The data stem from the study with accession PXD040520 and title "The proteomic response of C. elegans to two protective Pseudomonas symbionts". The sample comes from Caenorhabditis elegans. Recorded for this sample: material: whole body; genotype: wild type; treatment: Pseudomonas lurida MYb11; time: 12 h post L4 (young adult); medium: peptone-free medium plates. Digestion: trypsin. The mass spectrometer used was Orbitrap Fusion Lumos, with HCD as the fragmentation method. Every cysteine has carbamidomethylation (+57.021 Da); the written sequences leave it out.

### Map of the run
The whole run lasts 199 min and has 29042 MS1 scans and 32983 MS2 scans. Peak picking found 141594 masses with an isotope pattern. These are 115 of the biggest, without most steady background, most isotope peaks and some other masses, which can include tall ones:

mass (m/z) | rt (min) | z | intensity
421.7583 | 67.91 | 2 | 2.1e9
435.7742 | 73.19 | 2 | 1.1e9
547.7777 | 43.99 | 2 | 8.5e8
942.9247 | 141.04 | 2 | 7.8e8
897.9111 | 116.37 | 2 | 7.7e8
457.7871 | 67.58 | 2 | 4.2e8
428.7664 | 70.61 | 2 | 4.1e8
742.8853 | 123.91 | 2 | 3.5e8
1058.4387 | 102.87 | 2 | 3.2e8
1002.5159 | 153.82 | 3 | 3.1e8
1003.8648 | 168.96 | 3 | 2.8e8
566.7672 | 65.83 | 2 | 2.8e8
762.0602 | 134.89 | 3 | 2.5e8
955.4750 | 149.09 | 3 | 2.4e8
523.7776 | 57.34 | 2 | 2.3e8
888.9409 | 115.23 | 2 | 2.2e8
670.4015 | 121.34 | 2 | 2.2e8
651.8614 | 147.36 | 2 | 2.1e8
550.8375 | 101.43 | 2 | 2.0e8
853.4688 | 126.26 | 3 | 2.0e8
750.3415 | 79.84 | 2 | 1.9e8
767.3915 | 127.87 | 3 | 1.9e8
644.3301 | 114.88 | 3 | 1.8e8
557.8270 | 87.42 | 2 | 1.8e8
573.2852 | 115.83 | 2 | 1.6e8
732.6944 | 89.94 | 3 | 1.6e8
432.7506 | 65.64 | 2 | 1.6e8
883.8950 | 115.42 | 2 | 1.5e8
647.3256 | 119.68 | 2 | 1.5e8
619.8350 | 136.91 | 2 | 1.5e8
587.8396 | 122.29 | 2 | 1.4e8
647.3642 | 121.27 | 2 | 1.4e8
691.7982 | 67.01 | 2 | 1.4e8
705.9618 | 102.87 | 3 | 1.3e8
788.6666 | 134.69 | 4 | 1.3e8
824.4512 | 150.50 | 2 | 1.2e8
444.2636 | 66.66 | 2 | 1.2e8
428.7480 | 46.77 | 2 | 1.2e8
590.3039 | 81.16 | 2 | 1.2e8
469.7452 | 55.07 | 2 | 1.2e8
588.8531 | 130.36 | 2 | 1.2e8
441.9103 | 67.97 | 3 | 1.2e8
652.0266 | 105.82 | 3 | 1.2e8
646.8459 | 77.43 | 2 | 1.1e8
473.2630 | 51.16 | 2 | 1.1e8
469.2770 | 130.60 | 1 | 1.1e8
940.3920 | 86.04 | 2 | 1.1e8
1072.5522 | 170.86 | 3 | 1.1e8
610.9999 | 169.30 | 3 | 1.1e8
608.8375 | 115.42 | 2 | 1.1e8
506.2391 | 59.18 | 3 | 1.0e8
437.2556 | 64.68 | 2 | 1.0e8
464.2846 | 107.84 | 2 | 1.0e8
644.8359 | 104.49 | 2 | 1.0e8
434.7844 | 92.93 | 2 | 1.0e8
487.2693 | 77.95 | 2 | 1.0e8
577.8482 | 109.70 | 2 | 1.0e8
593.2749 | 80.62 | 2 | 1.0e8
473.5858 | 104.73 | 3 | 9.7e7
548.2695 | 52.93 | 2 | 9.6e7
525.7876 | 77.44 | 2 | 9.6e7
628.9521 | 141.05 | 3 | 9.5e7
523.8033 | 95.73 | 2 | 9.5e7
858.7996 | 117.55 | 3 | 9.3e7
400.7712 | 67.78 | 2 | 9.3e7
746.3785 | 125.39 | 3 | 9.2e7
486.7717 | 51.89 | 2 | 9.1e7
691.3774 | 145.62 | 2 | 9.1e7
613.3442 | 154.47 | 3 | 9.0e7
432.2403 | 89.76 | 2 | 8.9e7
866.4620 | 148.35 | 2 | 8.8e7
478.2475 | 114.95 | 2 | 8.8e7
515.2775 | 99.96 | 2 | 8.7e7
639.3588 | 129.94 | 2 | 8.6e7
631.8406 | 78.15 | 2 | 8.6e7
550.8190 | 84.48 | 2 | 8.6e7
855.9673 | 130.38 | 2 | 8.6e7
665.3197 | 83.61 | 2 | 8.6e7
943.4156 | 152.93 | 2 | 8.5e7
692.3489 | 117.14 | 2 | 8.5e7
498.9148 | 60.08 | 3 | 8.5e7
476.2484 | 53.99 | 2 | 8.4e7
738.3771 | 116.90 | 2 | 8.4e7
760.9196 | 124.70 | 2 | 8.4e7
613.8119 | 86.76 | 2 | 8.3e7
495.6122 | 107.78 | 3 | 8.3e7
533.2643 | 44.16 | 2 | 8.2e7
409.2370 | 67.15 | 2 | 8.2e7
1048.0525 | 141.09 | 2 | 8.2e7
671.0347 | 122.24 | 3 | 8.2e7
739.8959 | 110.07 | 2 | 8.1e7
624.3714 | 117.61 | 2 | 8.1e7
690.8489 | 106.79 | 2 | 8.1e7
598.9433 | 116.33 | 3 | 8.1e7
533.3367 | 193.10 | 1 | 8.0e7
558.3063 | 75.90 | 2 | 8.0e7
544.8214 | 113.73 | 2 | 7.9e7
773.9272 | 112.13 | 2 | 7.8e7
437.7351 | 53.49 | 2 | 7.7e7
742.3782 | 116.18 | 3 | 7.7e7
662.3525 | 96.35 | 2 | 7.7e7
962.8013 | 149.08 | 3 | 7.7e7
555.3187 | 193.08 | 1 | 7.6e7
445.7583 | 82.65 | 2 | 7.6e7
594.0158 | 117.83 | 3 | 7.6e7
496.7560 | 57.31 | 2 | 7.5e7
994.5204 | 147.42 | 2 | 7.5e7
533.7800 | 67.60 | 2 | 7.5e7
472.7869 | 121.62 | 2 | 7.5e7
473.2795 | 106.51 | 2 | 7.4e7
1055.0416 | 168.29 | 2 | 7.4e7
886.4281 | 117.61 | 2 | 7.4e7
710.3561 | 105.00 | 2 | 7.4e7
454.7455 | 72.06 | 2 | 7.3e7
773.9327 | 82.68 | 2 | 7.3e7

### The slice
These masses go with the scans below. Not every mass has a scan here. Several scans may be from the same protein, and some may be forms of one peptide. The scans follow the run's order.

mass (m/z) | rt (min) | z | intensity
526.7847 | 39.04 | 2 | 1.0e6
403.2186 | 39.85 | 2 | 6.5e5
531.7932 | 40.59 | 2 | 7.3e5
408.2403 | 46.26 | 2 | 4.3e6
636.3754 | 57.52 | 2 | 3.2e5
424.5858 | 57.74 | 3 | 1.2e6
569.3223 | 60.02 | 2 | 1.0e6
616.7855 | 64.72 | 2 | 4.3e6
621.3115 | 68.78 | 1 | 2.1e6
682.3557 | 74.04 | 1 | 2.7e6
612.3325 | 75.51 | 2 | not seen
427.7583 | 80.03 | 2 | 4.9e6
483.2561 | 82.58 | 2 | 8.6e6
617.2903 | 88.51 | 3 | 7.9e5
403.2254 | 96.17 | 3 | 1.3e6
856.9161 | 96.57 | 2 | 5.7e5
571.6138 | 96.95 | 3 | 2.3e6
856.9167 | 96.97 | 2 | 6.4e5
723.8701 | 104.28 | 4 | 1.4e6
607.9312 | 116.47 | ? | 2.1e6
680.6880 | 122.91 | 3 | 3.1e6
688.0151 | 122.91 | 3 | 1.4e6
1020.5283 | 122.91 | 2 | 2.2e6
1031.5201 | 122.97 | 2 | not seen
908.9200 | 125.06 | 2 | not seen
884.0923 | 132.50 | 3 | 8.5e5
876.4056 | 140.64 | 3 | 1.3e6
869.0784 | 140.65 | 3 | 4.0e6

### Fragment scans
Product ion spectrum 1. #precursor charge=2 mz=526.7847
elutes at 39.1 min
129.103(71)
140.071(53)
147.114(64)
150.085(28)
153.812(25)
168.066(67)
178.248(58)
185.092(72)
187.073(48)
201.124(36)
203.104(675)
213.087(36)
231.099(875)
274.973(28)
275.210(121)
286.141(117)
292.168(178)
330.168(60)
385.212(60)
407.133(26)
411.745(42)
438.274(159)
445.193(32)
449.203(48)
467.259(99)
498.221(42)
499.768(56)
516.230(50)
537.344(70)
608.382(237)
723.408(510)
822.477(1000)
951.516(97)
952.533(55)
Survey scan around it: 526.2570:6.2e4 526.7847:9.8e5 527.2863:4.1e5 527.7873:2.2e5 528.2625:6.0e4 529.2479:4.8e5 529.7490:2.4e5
Fragment assignments: 147.114 -> y1 +K; 275.210 -> y2 +K; 438.274 -> y3 +Y; 537.344 -> y4 +V; 608.382 -> y5 +A; 723.408 -> y6 +D; 822.477 -> y7 +V; 411.745 -> y7(2+); 951.516 -> y8 +E; 231.099 -> b2 +TE; 330.168 -> b3 +V; 445.193 -> b4 +D; 516.230 -> b5 +A; 129.103 -> y1-H2O; 467.259 -> y8-H2O(2+); 213.087 -> b2-H2O; 498.221 -> b5-H2O; 203.104 -> a2; 187.073 -> DA internal; 286.141 -> VDA internal; 292.168 -> YK internal; 385.212 -> VDAV internal; 449.203 -> DAVY internal
Ranking:
1) TEVDAVYKK (confidence 0.99)

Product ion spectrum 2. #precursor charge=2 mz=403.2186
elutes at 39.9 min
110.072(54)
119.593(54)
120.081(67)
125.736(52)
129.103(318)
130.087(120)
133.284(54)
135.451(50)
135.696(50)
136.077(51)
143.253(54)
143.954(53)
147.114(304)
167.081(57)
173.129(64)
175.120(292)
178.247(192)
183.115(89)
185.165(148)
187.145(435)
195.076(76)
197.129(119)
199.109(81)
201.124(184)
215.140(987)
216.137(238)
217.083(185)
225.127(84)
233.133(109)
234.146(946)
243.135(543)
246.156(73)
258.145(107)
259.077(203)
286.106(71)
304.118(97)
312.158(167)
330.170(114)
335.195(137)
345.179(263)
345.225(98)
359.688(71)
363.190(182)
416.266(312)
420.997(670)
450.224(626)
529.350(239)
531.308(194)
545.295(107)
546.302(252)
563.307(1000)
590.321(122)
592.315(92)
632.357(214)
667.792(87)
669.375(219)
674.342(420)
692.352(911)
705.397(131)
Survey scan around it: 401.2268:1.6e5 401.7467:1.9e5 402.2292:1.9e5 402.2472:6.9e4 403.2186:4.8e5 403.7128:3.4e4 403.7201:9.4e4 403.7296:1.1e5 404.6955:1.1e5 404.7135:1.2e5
Fragment assignments: 147.114 -> y1 +K; 234.146 -> y2 +S; 363.190 -> y3 +E; 450.224 -> y4 +S; 563.307 -> y5 +L; 692.352 -> y6 +E; 243.135 -> b2 +IE; 129.103 -> y1-H2O; 130.087 -> y1-NH3; 216.137 -> y2-H2O; 345.179 -> y3-H2O; 545.295 -> y5-H2O; 674.342 -> y6-H2O; 225.127 -> b2-H2O; 215.140 -> a2; 173.129 -> LS-CO internal; 183.115 -> LS-H2O internal; 201.124 -> LS internal; 217.083 -> SE internal; 286.106 -> SES-H2O internal; 304.118 -> SES internal; 312.158 -> ELS-H2O internal; 330.170 -> ELS internal
Ranking:
1) IELSESK (confidence 0.99)

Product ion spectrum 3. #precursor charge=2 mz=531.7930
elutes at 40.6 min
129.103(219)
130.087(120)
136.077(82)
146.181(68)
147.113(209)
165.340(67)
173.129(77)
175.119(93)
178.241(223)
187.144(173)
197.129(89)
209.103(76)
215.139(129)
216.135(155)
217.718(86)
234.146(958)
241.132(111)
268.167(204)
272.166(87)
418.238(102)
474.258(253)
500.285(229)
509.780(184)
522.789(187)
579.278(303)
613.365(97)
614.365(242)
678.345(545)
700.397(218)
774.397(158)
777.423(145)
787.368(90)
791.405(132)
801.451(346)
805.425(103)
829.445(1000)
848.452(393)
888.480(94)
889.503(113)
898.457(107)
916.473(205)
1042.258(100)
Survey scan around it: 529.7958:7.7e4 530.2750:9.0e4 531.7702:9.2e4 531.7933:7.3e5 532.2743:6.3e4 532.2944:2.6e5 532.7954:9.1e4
Against scan 2, this peptide measures about 257.15 Da heavier. Recurring here: scan 2's y1 and y2. Shifted by that mass: scan 2's b2 to 500.285 (b4 here).
Fragment assignments: 147.113 -> y1 +K; 234.146 -> y2 +S; 805.425 -> y7; 500.285 -> b4; 613.365 -> b5 +L; 700.397 -> b6 +S; 829.445 -> b7 +E; 916.473 -> b8 +S; 129.103 -> y1-H2O; 130.087 -> y1-NH3; 216.135 -> y2-H2O; 241.132 -> b2-NH3; 898.457 -> b8-H2O; 801.451 -> a7; 888.480 -> a8; 522.789 -> precursor-H2O(2+)
Ranking:
1) TRIELSESK (confidence 0.99)

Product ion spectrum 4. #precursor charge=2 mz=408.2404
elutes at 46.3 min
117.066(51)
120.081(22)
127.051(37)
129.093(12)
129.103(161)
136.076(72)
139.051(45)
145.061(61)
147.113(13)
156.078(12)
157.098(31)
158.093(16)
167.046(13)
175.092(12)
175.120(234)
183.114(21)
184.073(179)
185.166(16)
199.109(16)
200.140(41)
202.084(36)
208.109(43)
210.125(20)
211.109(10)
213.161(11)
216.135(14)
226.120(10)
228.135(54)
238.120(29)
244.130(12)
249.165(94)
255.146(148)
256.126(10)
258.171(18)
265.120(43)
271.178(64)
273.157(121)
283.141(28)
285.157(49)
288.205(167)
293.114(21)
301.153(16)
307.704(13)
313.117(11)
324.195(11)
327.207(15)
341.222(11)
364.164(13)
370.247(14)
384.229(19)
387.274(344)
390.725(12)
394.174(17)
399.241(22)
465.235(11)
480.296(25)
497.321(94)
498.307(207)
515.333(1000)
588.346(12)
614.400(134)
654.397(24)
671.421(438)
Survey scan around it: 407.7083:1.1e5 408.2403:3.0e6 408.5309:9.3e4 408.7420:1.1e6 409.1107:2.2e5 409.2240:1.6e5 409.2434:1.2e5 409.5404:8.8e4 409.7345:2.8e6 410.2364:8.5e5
Fragment assignments: 175.120 -> y1 +R; 288.205 -> y2 +I; 387.274 -> y3 +V; 515.333 -> y4 +Q; 258.171 -> y4(2+); 614.400 -> y5 +V; 307.704 -> y5(2+); 671.421 -> y6 +G; 145.061 -> b2 +GS; 202.084 -> b3 +G; 301.153 -> b4 +V; 158.093 -> y1-NH3; 271.178 -> y2-NH3; 370.247 -> y3-NH3; 497.321 -> y4-H2O; 498.307 -> y4-NH3; 654.397 -> y6-NH3; 127.051 -> b2-H2O; 184.073 -> b3-H2O; 283.141 -> b4-H2O; 117.066 -> a2; 273.157 -> a4; 399.241 -> precursor-H2O(2+); 129.103 -> GV-CO internal; 157.098 -> GV internal; 185.166 -> VI-CO internal; 200.140 -> VQ-CO internal; 213.161 -> VI internal; 226.120 -> SGV-H2O internal; 228.135 -> VQ internal; 244.130 -> SGV internal; 285.157 -> GVQ internal; 327.207 -> VQV internal; 341.222 -> QVI internal; 384.229 -> GVQV internal
Ranking:
1) GSGVQVIR (confidence 0.99)

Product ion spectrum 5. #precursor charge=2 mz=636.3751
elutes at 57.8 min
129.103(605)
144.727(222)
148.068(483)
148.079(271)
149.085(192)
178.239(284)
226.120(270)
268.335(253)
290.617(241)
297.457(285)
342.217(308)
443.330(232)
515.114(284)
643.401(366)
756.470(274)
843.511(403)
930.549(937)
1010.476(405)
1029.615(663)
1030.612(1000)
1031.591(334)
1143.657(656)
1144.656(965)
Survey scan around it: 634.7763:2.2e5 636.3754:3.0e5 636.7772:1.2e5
Fragment assignments: 843.511 -> y8; 930.549 -> y9 +S; 1029.615 -> y10 +V; 1143.657 -> y11 +N; 342.217 -> b3 +KNV; 226.120 -> b2-NH3
Ranking:
1) KNVSSIQVAVAR (confidence 0.90)

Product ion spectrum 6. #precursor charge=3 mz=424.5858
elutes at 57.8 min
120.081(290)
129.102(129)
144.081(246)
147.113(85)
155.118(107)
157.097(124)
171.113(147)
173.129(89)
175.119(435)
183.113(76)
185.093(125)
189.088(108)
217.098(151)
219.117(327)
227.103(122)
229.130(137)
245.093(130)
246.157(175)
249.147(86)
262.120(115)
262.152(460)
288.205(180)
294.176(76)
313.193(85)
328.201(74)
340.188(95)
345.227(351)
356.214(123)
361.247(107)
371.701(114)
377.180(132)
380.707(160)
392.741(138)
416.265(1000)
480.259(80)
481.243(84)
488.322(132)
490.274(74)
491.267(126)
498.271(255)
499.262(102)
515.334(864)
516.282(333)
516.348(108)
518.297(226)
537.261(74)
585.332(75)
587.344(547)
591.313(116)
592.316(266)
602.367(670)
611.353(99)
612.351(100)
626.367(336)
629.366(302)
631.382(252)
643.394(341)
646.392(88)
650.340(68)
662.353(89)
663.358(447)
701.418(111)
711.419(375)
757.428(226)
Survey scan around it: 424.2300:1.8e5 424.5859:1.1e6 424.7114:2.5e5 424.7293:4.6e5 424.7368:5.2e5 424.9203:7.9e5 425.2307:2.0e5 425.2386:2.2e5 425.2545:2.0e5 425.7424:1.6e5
Fragment assignments: 175.119 -> y1 +R; 246.157 -> y2 +A; 345.227 -> y3 +V; 416.265 -> y4 +A; 515.334 -> y5 +V; 643.394 -> y6 +Q; 516.282 -> b5; 629.366 -> b6 +I; 757.428 -> b7 +Q; 229.130 -> y2-NH3; 328.201 -> y3-NH3; 626.367 -> y6-NH3; 498.271 -> b5-H2O; 611.353 -> b6-H2O
Ranking:
1) KNVSSIQVAVAR (confidence 0.99)

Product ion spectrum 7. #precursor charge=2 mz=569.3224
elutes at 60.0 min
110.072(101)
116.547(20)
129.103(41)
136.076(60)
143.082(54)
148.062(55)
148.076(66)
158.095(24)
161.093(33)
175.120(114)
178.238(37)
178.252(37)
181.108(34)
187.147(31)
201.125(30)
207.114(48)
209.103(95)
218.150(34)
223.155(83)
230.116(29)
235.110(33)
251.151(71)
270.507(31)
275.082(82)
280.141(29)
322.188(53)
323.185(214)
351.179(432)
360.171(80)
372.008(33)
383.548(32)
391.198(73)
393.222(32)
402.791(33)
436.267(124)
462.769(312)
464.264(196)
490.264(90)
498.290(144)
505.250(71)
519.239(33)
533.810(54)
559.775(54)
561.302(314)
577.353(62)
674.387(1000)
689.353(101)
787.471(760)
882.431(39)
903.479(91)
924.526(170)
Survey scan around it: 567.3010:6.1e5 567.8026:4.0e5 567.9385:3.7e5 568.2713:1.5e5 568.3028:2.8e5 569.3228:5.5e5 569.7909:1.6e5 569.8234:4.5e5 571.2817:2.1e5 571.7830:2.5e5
Fragment assignments: 175.120 -> y1 +R; 391.198 -> y3 +SE; 490.264 -> y4 +V; 561.302 -> y5 +A; 674.387 -> y6 +L; 787.471 -> y7 +I; 924.526 -> y8 +H; 462.769 -> y8(2+); 498.290 -> y9(2+) +A; 533.810 -> y10(2+) +A; 143.082 -> b2 +AA; 351.179 -> b4 +AH; 464.264 -> b5 +I; 577.353 -> b6 +L; 158.095 -> y1-NH3; 323.185 -> a4; 436.267 -> a5; 181.108 -> AH-CO internal; 209.103 -> AH internal; 223.155 -> HI-CO internal; 251.151 -> HI internal; 280.141 -> AAH internal; 322.188 -> AHI internal; 110.072 -> H immonium
Ranking:
1) AAAHILAVSER (confidence 0.99)

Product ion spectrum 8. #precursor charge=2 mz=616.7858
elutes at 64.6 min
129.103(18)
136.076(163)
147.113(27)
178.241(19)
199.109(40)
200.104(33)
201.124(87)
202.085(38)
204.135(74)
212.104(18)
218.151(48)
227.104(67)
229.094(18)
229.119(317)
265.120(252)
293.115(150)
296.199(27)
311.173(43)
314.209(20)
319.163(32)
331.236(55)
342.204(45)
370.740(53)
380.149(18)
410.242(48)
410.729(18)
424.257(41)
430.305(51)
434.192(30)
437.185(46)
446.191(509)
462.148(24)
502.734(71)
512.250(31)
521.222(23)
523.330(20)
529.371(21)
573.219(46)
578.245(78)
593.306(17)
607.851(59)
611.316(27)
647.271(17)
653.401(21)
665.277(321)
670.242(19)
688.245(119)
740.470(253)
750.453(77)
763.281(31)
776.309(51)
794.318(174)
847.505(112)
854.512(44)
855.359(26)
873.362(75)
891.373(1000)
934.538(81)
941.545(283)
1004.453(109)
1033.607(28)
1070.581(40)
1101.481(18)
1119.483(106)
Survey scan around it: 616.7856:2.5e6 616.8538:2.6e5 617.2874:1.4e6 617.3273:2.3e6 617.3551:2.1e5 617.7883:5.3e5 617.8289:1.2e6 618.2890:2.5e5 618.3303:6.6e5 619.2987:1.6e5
Fragment assignments: 147.113 -> y1 +K; 204.135 -> y2 +G; 319.163 -> y3 +D; 434.192 -> y4 +D; 521.222 -> y5 +S; 578.245 -> y6 +G; 665.277 -> y7 +S; 794.318 -> y8 +E; 891.373 -> y9 +P; 446.191 -> y9(2+); 1004.453 -> y10 +L; 502.734 -> y10(2+); 1119.483 -> y11 +D; 229.119 -> b2 +ID; 342.204 -> b3 +L; 129.103 -> y1-H2O; 647.271 -> y7-H2O; 776.309 -> y8-H2O; 873.362 -> y9-H2O; 437.185 -> y9-H2O(2+); 1101.481 -> y11-H2O; 201.124 -> a2; 314.209 -> a3; 199.109 -> PE-CO internal; 227.104 -> PE internal; 573.219 -> PESGSD internal
Ranking:
1) IDLPESGSDDGK (confidence 0.99)
Probably co-isolated: YESNPNVVIAK, 2+, precursor 617.33. Ions: 218.151 -> y2; 293.115 -> b2; 331.236 -> y3; 380.149 -> b3; 430.305 -> y4; 529.371 -> y5; 740.470 -> y7; 854.512 -> y8; 941.545 -> y9; 1070.581 -> y10

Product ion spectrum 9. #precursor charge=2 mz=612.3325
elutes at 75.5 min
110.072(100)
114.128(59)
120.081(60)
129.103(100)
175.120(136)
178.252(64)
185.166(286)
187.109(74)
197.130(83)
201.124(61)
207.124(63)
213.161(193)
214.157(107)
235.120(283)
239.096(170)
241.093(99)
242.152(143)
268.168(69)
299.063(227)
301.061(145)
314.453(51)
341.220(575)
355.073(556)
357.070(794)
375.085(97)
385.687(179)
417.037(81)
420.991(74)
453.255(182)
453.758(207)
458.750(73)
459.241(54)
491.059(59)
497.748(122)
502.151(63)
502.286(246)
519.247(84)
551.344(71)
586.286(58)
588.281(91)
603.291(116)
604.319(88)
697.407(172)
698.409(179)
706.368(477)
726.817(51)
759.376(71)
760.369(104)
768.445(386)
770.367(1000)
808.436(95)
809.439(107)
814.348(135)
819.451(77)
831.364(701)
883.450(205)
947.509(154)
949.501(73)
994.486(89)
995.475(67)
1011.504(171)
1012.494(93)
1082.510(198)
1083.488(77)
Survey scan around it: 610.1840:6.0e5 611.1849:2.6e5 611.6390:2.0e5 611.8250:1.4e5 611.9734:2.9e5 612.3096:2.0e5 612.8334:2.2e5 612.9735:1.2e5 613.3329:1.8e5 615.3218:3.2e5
Fragment assignments: 175.120 -> y1 +R; 770.367 -> y6; 385.687 -> y6(2+); 883.450 -> y7 +L; 1011.504 -> y8 +Q; 213.161 -> b2 +VI; 341.220 -> b3 +Q; 706.368 -> y6-CH4SO; 819.451 -> y7-CH4SO; 947.509 -> y8-CH4SO; 994.486 -> y8-NH3; 497.748 -> y8-NH3(2+); 185.166 -> a2; 110.072 -> H immonium
Ranking:
1) VIQLPVDM[Oxidation]HR (confidence 0.99)
Probably co-isolated: RQSSEQDPHAFVYIR, 3+, precursor 611.64. Ions: 588.281 -> b5; 697.407 -> y5; 768.445 -> y6; 831.364 -> b7

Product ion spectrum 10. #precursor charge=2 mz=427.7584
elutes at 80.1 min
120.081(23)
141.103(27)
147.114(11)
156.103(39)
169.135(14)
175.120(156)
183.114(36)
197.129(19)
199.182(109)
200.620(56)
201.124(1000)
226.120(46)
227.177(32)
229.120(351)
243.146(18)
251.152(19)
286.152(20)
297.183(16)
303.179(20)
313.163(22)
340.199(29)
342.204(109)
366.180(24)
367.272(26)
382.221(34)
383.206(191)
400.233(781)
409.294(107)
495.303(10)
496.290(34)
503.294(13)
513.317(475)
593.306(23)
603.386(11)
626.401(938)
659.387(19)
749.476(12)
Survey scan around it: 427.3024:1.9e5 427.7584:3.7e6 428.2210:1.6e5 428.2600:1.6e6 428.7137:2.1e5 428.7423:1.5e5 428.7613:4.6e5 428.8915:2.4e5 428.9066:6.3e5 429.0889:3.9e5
Fragment assignments: 175.120 -> y1 +R; 303.179 -> y2 +Q; 400.233 -> y3 +P; 513.317 -> y4 +I; 626.401 -> y5 +I; 229.120 -> b2 +DI; 342.204 -> b3 +I; 286.152 -> y2-NH3; 382.221 -> y3-H2O; 383.206 -> y3-NH3; 495.303 -> y4-H2O; 496.290 -> y4-NH3; 201.124 -> a2; 199.182 -> II-CO internal; 226.120 -> PQ internal; 227.177 -> II internal
Ranking:
1) DIIIPQR (confidence 0.99)

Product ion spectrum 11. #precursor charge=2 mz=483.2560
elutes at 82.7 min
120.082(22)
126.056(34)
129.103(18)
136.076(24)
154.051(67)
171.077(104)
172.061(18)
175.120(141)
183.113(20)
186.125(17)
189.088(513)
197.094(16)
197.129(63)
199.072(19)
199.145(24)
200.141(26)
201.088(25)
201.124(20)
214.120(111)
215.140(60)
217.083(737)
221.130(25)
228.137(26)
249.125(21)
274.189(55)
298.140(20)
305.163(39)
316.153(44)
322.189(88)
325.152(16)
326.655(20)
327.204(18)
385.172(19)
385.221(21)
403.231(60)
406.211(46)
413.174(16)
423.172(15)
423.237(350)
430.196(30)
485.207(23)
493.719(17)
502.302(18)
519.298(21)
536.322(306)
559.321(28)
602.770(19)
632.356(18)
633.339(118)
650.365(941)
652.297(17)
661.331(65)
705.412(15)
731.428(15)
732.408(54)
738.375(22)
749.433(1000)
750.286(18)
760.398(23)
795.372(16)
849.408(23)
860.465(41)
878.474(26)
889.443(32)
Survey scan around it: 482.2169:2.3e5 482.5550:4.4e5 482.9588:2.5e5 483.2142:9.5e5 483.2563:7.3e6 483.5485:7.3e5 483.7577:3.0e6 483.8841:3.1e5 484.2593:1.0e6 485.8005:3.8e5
Fragment assignments: 175.120 -> y1 +R; 322.189 -> y2 +F; 423.237 -> y3 +T; 536.322 -> y4 +I; 650.365 -> y5 +N; 749.433 -> y6 +V; 878.474 -> y7 +E; 217.083 -> b2 +SE; 316.153 -> b3 +V; 430.196 -> b4 +N; 305.163 -> y2-NH3; 406.211 -> y3-NH3; 519.298 -> y4-NH3; 632.356 -> y5-H2O; 633.339 -> y5-NH3; 731.428 -> y6-H2O; 732.408 -> y6-NH3; 860.465 -> y7-H2O; 199.072 -> b2-H2O; 298.140 -> b3-H2O; 189.088 -> a2; 186.125 -> VN-CO internal; 197.129 -> IT-H2O internal; 200.141 -> NI-CO internal; 214.120 -> VN internal; 215.140 -> IT internal; 221.130 -> TF-CO internal; 228.137 -> NI internal; 249.125 -> TF internal; 327.204 -> VNI internal; 120.082 -> F immonium
Ranking:
1) SEVNITFR (confidence 0.99)

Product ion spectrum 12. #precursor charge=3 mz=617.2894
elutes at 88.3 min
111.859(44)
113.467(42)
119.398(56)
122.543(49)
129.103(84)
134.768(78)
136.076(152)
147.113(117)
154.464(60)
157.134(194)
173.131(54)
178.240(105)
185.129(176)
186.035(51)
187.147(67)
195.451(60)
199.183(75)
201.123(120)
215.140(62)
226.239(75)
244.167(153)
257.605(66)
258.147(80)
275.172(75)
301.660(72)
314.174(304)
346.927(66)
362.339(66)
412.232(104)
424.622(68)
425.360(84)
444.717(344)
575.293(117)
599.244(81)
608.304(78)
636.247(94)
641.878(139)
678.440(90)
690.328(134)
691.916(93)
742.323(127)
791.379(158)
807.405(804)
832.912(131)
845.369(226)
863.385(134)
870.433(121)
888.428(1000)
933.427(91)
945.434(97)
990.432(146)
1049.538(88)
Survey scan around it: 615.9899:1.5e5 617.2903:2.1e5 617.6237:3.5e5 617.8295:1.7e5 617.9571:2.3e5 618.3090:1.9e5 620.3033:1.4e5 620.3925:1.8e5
Fragment assignments: 147.113 -> y1 +K; 275.172 -> y2 +Q; 412.232 -> y3 +H; 575.293 -> y4 +Y; 690.328 -> y5 +D; 791.379 -> y6 +T; 888.428 -> y7 +P; 444.717 -> y7(2+); 636.247 -> b5; 863.385 -> b7 +IN; 129.103 -> y1-H2O; 258.147 -> y2-NH3; 845.369 -> b7-H2O; 945.434 -> b8-NH3; 742.323 -> PTDYHQ internal; 136.076 -> Y immonium
Ranking:
1) QWSM[Oxidation]SINVPTDYHQK (confidence 0.99)

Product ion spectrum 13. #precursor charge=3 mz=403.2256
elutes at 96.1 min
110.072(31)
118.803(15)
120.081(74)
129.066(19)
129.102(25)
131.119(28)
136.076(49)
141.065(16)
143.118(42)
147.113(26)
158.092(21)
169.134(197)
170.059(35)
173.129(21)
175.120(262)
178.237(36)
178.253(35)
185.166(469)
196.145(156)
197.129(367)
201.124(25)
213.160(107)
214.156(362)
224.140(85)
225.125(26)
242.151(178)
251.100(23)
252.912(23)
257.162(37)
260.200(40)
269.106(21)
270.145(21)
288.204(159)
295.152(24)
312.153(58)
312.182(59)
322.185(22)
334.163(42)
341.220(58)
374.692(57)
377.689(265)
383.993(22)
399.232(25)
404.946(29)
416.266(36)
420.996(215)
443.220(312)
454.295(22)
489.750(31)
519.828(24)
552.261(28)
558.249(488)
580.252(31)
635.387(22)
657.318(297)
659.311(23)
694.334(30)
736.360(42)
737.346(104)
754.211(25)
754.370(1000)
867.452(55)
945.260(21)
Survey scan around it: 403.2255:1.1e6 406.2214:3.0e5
Relative to scan 9, the neutral mass is about 16.00 Da lighter. Recurring here: that scan's b2, b3 and y1. Moved by the same mass, divided by the ion's charge: scan 9's y6 to 754.370, y6(2+) to 377.689, y7 to 867.452.
Fragment assignments: 175.120 -> y1 +R; 312.182 -> y2 +H; 443.220 -> y3 +M; 558.249 -> y4 +D; 657.318 -> y5 +V; 754.370 -> y6 +P; 377.689 -> y6(2+); 867.452 -> y7 +L; 213.160 -> b2 +VI; 341.220 -> b3 +Q; 158.092 -> y1-NH3; 295.152 -> y2-NH3; 736.360 -> y6-H2O; 737.346 -> y6-NH3; 489.750 -> y8-NH3(2+); 185.166 -> a2; 169.134 -> PV-CO internal; 197.129 -> PV internal; 214.156 -> IQ-CO internal; 242.151 -> IQ internal; 269.106 -> MH internal; 110.072 -> H immonium
Ranking:
1) VIQLPVDMHR (confidence 0.99)

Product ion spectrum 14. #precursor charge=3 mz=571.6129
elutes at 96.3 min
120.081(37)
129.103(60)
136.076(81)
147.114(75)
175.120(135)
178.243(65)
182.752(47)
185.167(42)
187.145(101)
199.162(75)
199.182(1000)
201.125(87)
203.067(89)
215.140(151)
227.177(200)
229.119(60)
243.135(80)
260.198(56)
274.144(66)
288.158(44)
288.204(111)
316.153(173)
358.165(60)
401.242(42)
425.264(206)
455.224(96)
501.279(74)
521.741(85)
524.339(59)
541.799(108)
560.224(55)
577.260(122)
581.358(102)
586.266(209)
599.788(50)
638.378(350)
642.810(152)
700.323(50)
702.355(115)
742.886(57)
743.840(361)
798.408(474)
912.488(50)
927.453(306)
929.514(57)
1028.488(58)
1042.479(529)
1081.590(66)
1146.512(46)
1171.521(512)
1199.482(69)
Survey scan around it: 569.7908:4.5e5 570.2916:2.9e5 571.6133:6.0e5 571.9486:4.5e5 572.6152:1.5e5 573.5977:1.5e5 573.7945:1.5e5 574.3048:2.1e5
Fragment assignments: 175.120 -> y1 +R; 288.204 -> y2 +I; 425.264 -> y3 +H; 524.339 -> y4 +V; 581.358 -> y5 +G; 638.378 -> y6 +G; 798.408 -> y7 +C; 927.453 -> y8 +E; 1042.479 -> y9 +D; 521.741 -> y9(2+); 1171.521 -> y10 +E; 586.266 -> y10(2+); 642.810 -> y11(2+) +I; 700.323 -> y12(2+) +D; 743.840 -> y13(2+) +S; 227.177 -> b2 +LI; 455.224 -> y8-H2O(2+); 577.260 -> y10-H2O(2+); 199.182 -> a2; 201.125 -> IS internal; 203.067 -> SD internal; 215.140 -> IE-CO internal; 229.119 -> DI internal; 243.135 -> IE internal; 316.153 -> ISD internal; 358.165 -> DIE internal
Ranking:
1) LISDIEDECGGVHIR (confidence 0.99)

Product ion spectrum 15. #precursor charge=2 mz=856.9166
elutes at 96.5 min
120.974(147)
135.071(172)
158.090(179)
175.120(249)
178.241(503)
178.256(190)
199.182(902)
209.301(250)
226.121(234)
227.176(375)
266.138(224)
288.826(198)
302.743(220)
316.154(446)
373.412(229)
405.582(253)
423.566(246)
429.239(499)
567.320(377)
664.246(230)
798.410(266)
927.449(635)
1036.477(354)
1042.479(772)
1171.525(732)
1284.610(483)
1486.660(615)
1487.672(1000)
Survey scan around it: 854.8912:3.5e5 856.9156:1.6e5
Same neutral mass as scan 14, at another charge and at about the same time. Shared peaks include that scan's b2, y1, y7, y8, y9 and y10.
Fragment assignments: 175.120 -> y1 +R; 798.410 -> y7; 927.449 -> y8 +E; 1042.479 -> y9 +D; 1171.525 -> y10 +E; 1284.610 -> y11 +I; 1486.660 -> y13 +SD; 227.176 -> b2 +LI; 429.239 -> b4 +SD; 158.090 -> y1-NH3; 199.182 -> a2; 316.154 -> ISD internal; 1487.672 -> y13 isotope
Ranking:
1) LISDIEDECGGVHIR (confidence 0.99)

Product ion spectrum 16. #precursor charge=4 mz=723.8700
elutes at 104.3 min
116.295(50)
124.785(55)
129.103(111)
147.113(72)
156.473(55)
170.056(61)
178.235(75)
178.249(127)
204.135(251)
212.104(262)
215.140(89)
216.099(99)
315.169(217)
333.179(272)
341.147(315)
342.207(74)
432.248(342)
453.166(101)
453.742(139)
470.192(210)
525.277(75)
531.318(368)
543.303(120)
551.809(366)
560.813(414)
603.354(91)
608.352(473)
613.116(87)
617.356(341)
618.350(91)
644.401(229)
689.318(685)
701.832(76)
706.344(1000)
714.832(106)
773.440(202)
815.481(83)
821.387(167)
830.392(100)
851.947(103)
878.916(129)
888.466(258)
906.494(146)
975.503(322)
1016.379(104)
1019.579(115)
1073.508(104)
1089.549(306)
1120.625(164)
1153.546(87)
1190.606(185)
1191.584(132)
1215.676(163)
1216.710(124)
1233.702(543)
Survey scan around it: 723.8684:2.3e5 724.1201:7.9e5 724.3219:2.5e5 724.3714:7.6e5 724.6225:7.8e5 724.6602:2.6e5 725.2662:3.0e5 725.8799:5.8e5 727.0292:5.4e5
Fragment assignments: 147.113 -> y1 +K; 204.135 -> y2 +G; 333.179 -> y3 +E; 432.248 -> y4 +V; 531.318 -> y5 +V; 644.401 -> y6 +I; 773.440 -> y7 +E; 888.466 -> y8 +D; 975.503 -> y9 +S; 1089.549 -> y10 +N; 1190.606 -> y11 +T; 830.392 -> y15(2+); 906.494 -> b8; 453.742 -> b8(2+); 1019.579 -> b9 +I; 1120.625 -> b10 +T; 560.813 -> b10(2+); 1233.702 -> b11 +I; 617.356 -> b11(2+); 851.947 -> b15(2+); 129.103 -> y1-H2O; 315.169 -> y3-H2O; 821.387 -> y15-H2O(2+); 551.809 -> b10-H2O(2+); 1215.676 -> b11-H2O; 608.352 -> b11-H2O(2+); 212.104 -> PN internal; 215.140 -> IT internal; 216.099 -> TN internal; 341.147 -> PNE internal; 470.192 -> PNEE internal
Ranking:
1) IKDQHGVQITIPNEETNSDEIVVEGK (confidence 0.99)

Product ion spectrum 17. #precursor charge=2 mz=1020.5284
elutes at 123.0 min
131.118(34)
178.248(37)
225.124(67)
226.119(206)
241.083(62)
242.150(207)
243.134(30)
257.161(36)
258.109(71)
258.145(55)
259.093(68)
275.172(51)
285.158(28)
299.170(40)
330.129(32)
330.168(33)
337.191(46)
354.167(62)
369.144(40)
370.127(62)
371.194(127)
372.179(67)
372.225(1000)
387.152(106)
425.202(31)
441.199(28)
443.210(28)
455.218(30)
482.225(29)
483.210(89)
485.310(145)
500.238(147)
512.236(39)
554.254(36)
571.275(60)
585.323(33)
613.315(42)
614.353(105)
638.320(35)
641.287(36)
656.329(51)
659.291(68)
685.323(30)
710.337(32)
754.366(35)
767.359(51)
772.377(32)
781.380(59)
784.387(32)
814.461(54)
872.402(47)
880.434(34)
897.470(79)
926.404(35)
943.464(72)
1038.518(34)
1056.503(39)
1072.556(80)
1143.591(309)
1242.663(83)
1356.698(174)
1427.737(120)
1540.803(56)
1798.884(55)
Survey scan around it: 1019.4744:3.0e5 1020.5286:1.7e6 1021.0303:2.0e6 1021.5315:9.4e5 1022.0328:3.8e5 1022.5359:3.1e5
Fragment assignments: 275.172 -> y2 +QK; 372.225 -> y3 +P; 485.310 -> y4 +I; 614.353 -> y5 +E; 814.461 -> y7 +SI; 1072.556 -> y9 +EE; 1143.591 -> y10 +A; 1242.663 -> y11 +V; 1356.698 -> y12 +N; 1427.737 -> y13 +A; 242.150 -> b2 +IQ; 371.194 -> b3 +E; 500.238 -> b4 +E; 613.315 -> b5 +L; 897.470 -> b8 +ANV; 257.161 -> y2-H2O; 258.145 -> y2-NH3; 225.124 -> b2-NH3; 354.167 -> b3-NH3; 482.225 -> b4-H2O; 483.210 -> b4-NH3; 781.380 -> b7-NH3; 880.434 -> b8-NH3; 585.323 -> a5; 226.119 -> PQ internal; 241.083 -> EE-H2O internal; 243.134 -> EL internal; 258.109 -> QE internal; 259.093 -> EE internal; 285.158 -> ANV internal; 299.170 -> LAN internal; 330.129 -> AEE internal; 330.168 -> ESI internal; 369.144 -> QEE-H2O internal; 372.179 -> EEL internal; 387.152 -> QEE internal
Ranking:
1) IQEELANVAEESIEIPQK (confidence 0.99)

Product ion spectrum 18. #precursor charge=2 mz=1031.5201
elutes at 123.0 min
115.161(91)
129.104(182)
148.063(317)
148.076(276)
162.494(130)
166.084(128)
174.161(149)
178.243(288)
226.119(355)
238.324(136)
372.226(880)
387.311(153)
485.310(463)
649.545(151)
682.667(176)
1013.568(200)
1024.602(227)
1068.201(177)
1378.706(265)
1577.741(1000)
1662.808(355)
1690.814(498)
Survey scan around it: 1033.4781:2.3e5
Fragment assignments: 372.226 -> y3 +PQK; 485.310 -> y4 +I; 1378.706 -> y12; 1577.741 -> b14; 1690.814 -> b15 +I; 129.104 -> y1-H2O; 226.119 -> PQ internal
Ranking:
1) IQEELANVAEESIEIPQK and a sodium ion in place of a proton (+21.982 Da), position not fixed by the fragments (confidence 0.25)
2) none of these (confidence 0.75)

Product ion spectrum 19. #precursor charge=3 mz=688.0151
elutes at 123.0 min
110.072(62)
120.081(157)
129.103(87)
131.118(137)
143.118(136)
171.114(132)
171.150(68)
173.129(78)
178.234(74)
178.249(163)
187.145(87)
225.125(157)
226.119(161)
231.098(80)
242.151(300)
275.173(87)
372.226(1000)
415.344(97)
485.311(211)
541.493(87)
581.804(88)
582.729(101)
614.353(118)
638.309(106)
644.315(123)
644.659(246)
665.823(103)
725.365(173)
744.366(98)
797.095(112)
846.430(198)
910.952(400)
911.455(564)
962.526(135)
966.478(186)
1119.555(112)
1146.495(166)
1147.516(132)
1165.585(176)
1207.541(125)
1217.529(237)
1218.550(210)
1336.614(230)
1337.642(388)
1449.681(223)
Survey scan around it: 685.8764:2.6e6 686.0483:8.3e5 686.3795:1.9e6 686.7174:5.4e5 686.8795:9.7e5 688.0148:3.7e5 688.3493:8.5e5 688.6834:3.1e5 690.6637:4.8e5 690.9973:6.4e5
Fragment assignments: 275.173 -> y2 +QK; 372.226 -> y3 +P; 485.311 -> y4 +I; 614.353 -> y5 +E; 1165.585 -> y10; 725.365 -> y13(2+) +ANV; 846.430 -> y15(2+) +EL; 910.952 -> y16(2+) +E; 242.151 -> b2 +IQ; 129.103 -> y1-H2O; 966.478 -> y17-NH3(2+); 225.125 -> b2-NH3; 911.455 -> y16(2+) isotope
Ranking:
1) IQEELANVAEESIEIPQK with a sodium ion in place of a proton (+21.982 Da) (unlocalised) (confidence 0.40)
2) none of these (confidence 0.60)

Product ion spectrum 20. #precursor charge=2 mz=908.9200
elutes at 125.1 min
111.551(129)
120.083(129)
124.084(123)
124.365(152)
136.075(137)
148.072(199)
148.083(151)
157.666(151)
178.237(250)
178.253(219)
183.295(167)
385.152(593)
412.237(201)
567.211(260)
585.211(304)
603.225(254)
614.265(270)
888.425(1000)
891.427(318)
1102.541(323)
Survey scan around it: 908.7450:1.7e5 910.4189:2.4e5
Relative to scan 12, the neutral mass is about 33.02 Da lighter. Recurring here: scan 12's y3 and y7. Moved by the same mass: scan 12's b5 to 603.225.
Fragment assignments: 412.237 -> y3 +HQK; 888.425 -> y7; 385.152 -> b3 +[Gln->pyro-Glu]-QWS; 603.225 -> b5 +MS; 585.211 -> b5-H2O; 136.075 -> Y immonium
Ranking:
1) [Gln->pyro-Glu]-QWSMSINVPTDYHQK (confidence 0.90)

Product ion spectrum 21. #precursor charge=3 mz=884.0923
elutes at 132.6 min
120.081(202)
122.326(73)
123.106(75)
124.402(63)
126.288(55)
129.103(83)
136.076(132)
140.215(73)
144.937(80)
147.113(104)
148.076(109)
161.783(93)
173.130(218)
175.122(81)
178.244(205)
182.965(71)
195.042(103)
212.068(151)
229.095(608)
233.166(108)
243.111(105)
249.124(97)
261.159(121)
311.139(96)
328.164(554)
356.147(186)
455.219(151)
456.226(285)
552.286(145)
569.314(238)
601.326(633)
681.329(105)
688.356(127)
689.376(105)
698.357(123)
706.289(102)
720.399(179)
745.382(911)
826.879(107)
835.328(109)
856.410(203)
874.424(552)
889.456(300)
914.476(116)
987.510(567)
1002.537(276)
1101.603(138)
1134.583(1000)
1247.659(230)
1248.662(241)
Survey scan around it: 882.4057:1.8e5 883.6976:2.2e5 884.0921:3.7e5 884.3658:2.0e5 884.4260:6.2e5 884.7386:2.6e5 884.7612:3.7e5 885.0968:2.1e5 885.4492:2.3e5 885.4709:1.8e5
Fragment assignments: 147.113 -> y1 +K; 601.326 -> y5; 688.356 -> y6 +S; 745.382 -> y7 +G; 874.424 -> y8 +E; 987.510 -> y9 +L; 1134.583 -> y10 +F; 1247.659 -> y11 +I; 229.095 -> b2 +NN; 328.164 -> b3 +V; 456.226 -> b4 +Q; 569.314 -> b5 +I; 698.357 -> b6 +E; 129.103 -> y1-H2O; 856.410 -> y8-H2O; 212.068 -> b2-NH3; 311.139 -> b3-NH3; 552.286 -> b5-NH3; 681.329 -> b6-NH3; 243.111 -> NQ internal; 356.147 -> PEE internal; 455.219 -> PEEV internal; 120.081 -> F immonium; 1248.662 -> y11 isotope
Ranking:
1) NNVQIEFDNSNQIFLEGSPEEVK (confidence 0.99)

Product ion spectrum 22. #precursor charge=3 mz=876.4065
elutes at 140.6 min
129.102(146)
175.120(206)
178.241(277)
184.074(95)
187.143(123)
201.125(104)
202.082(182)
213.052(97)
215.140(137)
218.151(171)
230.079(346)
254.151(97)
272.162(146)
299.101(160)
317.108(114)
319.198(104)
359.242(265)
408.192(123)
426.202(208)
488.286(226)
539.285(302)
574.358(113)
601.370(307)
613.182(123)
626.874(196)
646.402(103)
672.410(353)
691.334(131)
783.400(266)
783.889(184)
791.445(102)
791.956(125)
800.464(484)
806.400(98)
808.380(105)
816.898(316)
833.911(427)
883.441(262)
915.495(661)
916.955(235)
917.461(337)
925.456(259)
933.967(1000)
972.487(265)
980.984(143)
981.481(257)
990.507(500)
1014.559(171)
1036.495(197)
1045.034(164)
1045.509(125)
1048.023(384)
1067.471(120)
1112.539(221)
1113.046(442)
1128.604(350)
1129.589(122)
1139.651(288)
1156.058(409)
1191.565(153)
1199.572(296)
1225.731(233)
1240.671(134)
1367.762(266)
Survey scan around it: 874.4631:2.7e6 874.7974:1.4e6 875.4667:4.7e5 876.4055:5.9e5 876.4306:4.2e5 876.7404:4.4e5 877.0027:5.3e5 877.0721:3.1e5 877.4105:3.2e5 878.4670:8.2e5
Fragment assignments: 175.120 -> y1 +R; 359.242 -> y3 +AL; 488.286 -> y4 +E; 601.370 -> y5 +L; 672.410 -> y6 +A; 800.464 -> y7 +Q; 915.495 -> y8 +D; 1014.559 -> y9 +V; 1128.604 -> y10 +N; 833.911 -> y15(2+); 883.441 -> y16(2+) +V; 933.967 -> y17(2+) +T; 990.507 -> y18(2+) +I; 1048.023 -> y19(2+) +D; 1112.539 -> y20(2+) +E; 1156.058 -> y21(2+) +S; 1199.572 -> y22(2+) +S; 230.079 -> b2 +DN; 317.108 -> b3 +S; 925.456 -> y17-NH3(2+); 213.052 -> b2-NH3; 299.101 -> b3-H2O; 202.082 -> a2; 187.143 -> IT-CO internal; 201.125 -> TV internal; 215.140 -> IT internal; 1113.046 -> y20(2+) isotope
Ranking:
1) DNSSEDITVTGQTENVDQALEALR + a sodium ion in place of a proton (+21.982 Da) (site open) (confidence 0.90)

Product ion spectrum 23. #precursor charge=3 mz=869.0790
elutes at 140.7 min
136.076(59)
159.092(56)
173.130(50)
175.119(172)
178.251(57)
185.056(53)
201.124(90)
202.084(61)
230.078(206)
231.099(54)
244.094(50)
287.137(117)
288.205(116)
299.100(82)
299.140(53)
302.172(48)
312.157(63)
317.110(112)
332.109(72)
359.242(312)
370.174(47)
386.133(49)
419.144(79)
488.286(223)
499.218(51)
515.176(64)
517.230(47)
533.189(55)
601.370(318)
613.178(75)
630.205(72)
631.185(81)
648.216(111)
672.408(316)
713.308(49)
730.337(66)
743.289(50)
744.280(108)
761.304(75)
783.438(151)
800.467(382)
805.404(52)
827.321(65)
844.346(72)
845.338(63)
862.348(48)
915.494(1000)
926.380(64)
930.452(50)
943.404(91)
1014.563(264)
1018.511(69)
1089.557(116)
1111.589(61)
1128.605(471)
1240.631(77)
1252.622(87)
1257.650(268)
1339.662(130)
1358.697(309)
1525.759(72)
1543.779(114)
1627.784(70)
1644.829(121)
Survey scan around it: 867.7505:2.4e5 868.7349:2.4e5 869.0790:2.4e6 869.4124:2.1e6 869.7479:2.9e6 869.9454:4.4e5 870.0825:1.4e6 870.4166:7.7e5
Against scan 22, the neutral mass is about 21.98 Da lighter. Shared peaks include scan 22's y3, y4, y5, y6, y7, y8, y9 and y10.
Fragment assignments: 175.119 -> y1 +R; 288.205 -> y2 +L; 359.242 -> y3 +A; 488.286 -> y4 +E; 601.370 -> y5 +L; 672.408 -> y6 +A; 800.467 -> y7 +Q; 915.494 -> y8 +D; 1014.563 -> y9 +V; 1128.605 -> y10 +N; 1257.650 -> y11 +E; 1358.697 -> y12 +T; 1543.779 -> y14 +GQ; 1644.829 -> y15 +T; 230.078 -> b2 +DN; 317.110 -> b3 +S; 533.189 -> b5 +SE; 648.216 -> b6 +D; 761.304 -> b7 +I; 862.348 -> b8 +T; 783.438 -> y7-NH3; 1111.589 -> y10-NH3; 1240.631 -> y11-NH3; 1525.759 -> y14-H2O; 299.100 -> b3-H2O; 386.133 -> b4-H2O; 515.176 -> b5-H2O; 630.205 -> b6-H2O; 631.185 -> b6-NH3; 743.289 -> b7-H2O; 744.280 -> b7-NH3; 943.404 -> b9-H2O; 202.084 -> a2; 173.130 -> TV-CO internal; 201.124 -> TV internal; 231.099 -> TE internal; 244.094 -> EN internal; 287.137 -> TGQ internal; 302.172 -> TVT internal; 332.109 -> SED internal; 419.144 -> SSED internal
Ranking:
1) DNSSEDITVTGQTENVDQALEALR (confidence 0.99)

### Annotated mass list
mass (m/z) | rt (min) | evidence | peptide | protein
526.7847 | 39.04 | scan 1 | TEVDAVYKK | vgln-1
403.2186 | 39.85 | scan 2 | IELSESK | vgln-1
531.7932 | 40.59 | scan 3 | TRIELSESK | vgln-1
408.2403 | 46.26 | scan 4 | GSGVQVIR | vgln-1
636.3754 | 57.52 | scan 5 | KNVSSIQVAVAR | vgln-1
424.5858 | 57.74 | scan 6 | KNVSSIQVAVAR | vgln-1
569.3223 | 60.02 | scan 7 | AAAHILAVSER | vgln-1
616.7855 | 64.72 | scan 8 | IDLPESGSDDGK | vgln-1
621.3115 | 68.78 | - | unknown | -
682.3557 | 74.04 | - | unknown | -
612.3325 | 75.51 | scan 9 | VIQLPVDM[Oxidation]HR | vgln-1
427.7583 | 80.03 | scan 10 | DIIIPQR | vgln-1
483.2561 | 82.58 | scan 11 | SEVNITFR | vgln-1
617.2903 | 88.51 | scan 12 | QWSM[Oxidation]SINVPTDYHQK | vgln-1
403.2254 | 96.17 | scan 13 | VIQLPVDMHR | vgln-1
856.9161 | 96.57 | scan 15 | LISDIEDECGGVHIR | vgln-1
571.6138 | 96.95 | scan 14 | LISDIEDECGGVHIR | vgln-1
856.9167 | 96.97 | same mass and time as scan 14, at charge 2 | LISDIEDECGGVHIR | vgln-1
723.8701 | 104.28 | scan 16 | IKDQHGVQITIPNEETNSDEIVVEGK | vgln-1
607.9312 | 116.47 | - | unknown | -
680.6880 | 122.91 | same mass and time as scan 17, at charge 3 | IQEELANVAEESIEIPQK | vgln-1
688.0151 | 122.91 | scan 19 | IQEELANVAEESIEIPQK with a sodium ion in place of a proton (+21.982 Da); the site is not settled (only a guess) | vgln-1, if the peptide is right
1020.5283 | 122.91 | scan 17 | IQEELANVAEESIEIPQK | vgln-1
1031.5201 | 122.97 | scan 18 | IQEELANVAEESIEIPQK with a sodium ion in place of a proton (+21.982 Da); the site is not settled (only a guess) | vgln-1, if the peptide is right
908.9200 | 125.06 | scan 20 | [Gln->pyro-Glu]-QWSMSINVPTDYHQK | vgln-1
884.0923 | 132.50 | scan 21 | NNVQIEFDNSNQIFLEGSPEEVK | vgln-1
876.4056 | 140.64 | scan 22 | DNSSEDITVTGQTENVDQALEALR and a sodium ion in place of a proton (+21.982 Da), position not fixed by the fragments | vgln-1
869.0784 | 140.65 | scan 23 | DNSSEDITVTGQTENVDQALEALR | vgln-1

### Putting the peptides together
- Scans 1, 2, 3, 4, 5, 6, 7, 8, 9, 10, 11, 12, 13, 14, 15, 16, 17, 20, 21, 22 and 23: 16 peptides of K Homology domain-containing protein (vgln-1, Q17832). These scans cover residues 59-66, 98-106, 193-203, 277-288, 379-401, 444-469, 494-500, 510-517, 544-552, 598-609, 629-646, 658-672, 931-940, 966-989 and 1006-1020 of its 1220 residues. Scans 18 and 19 may belong here too.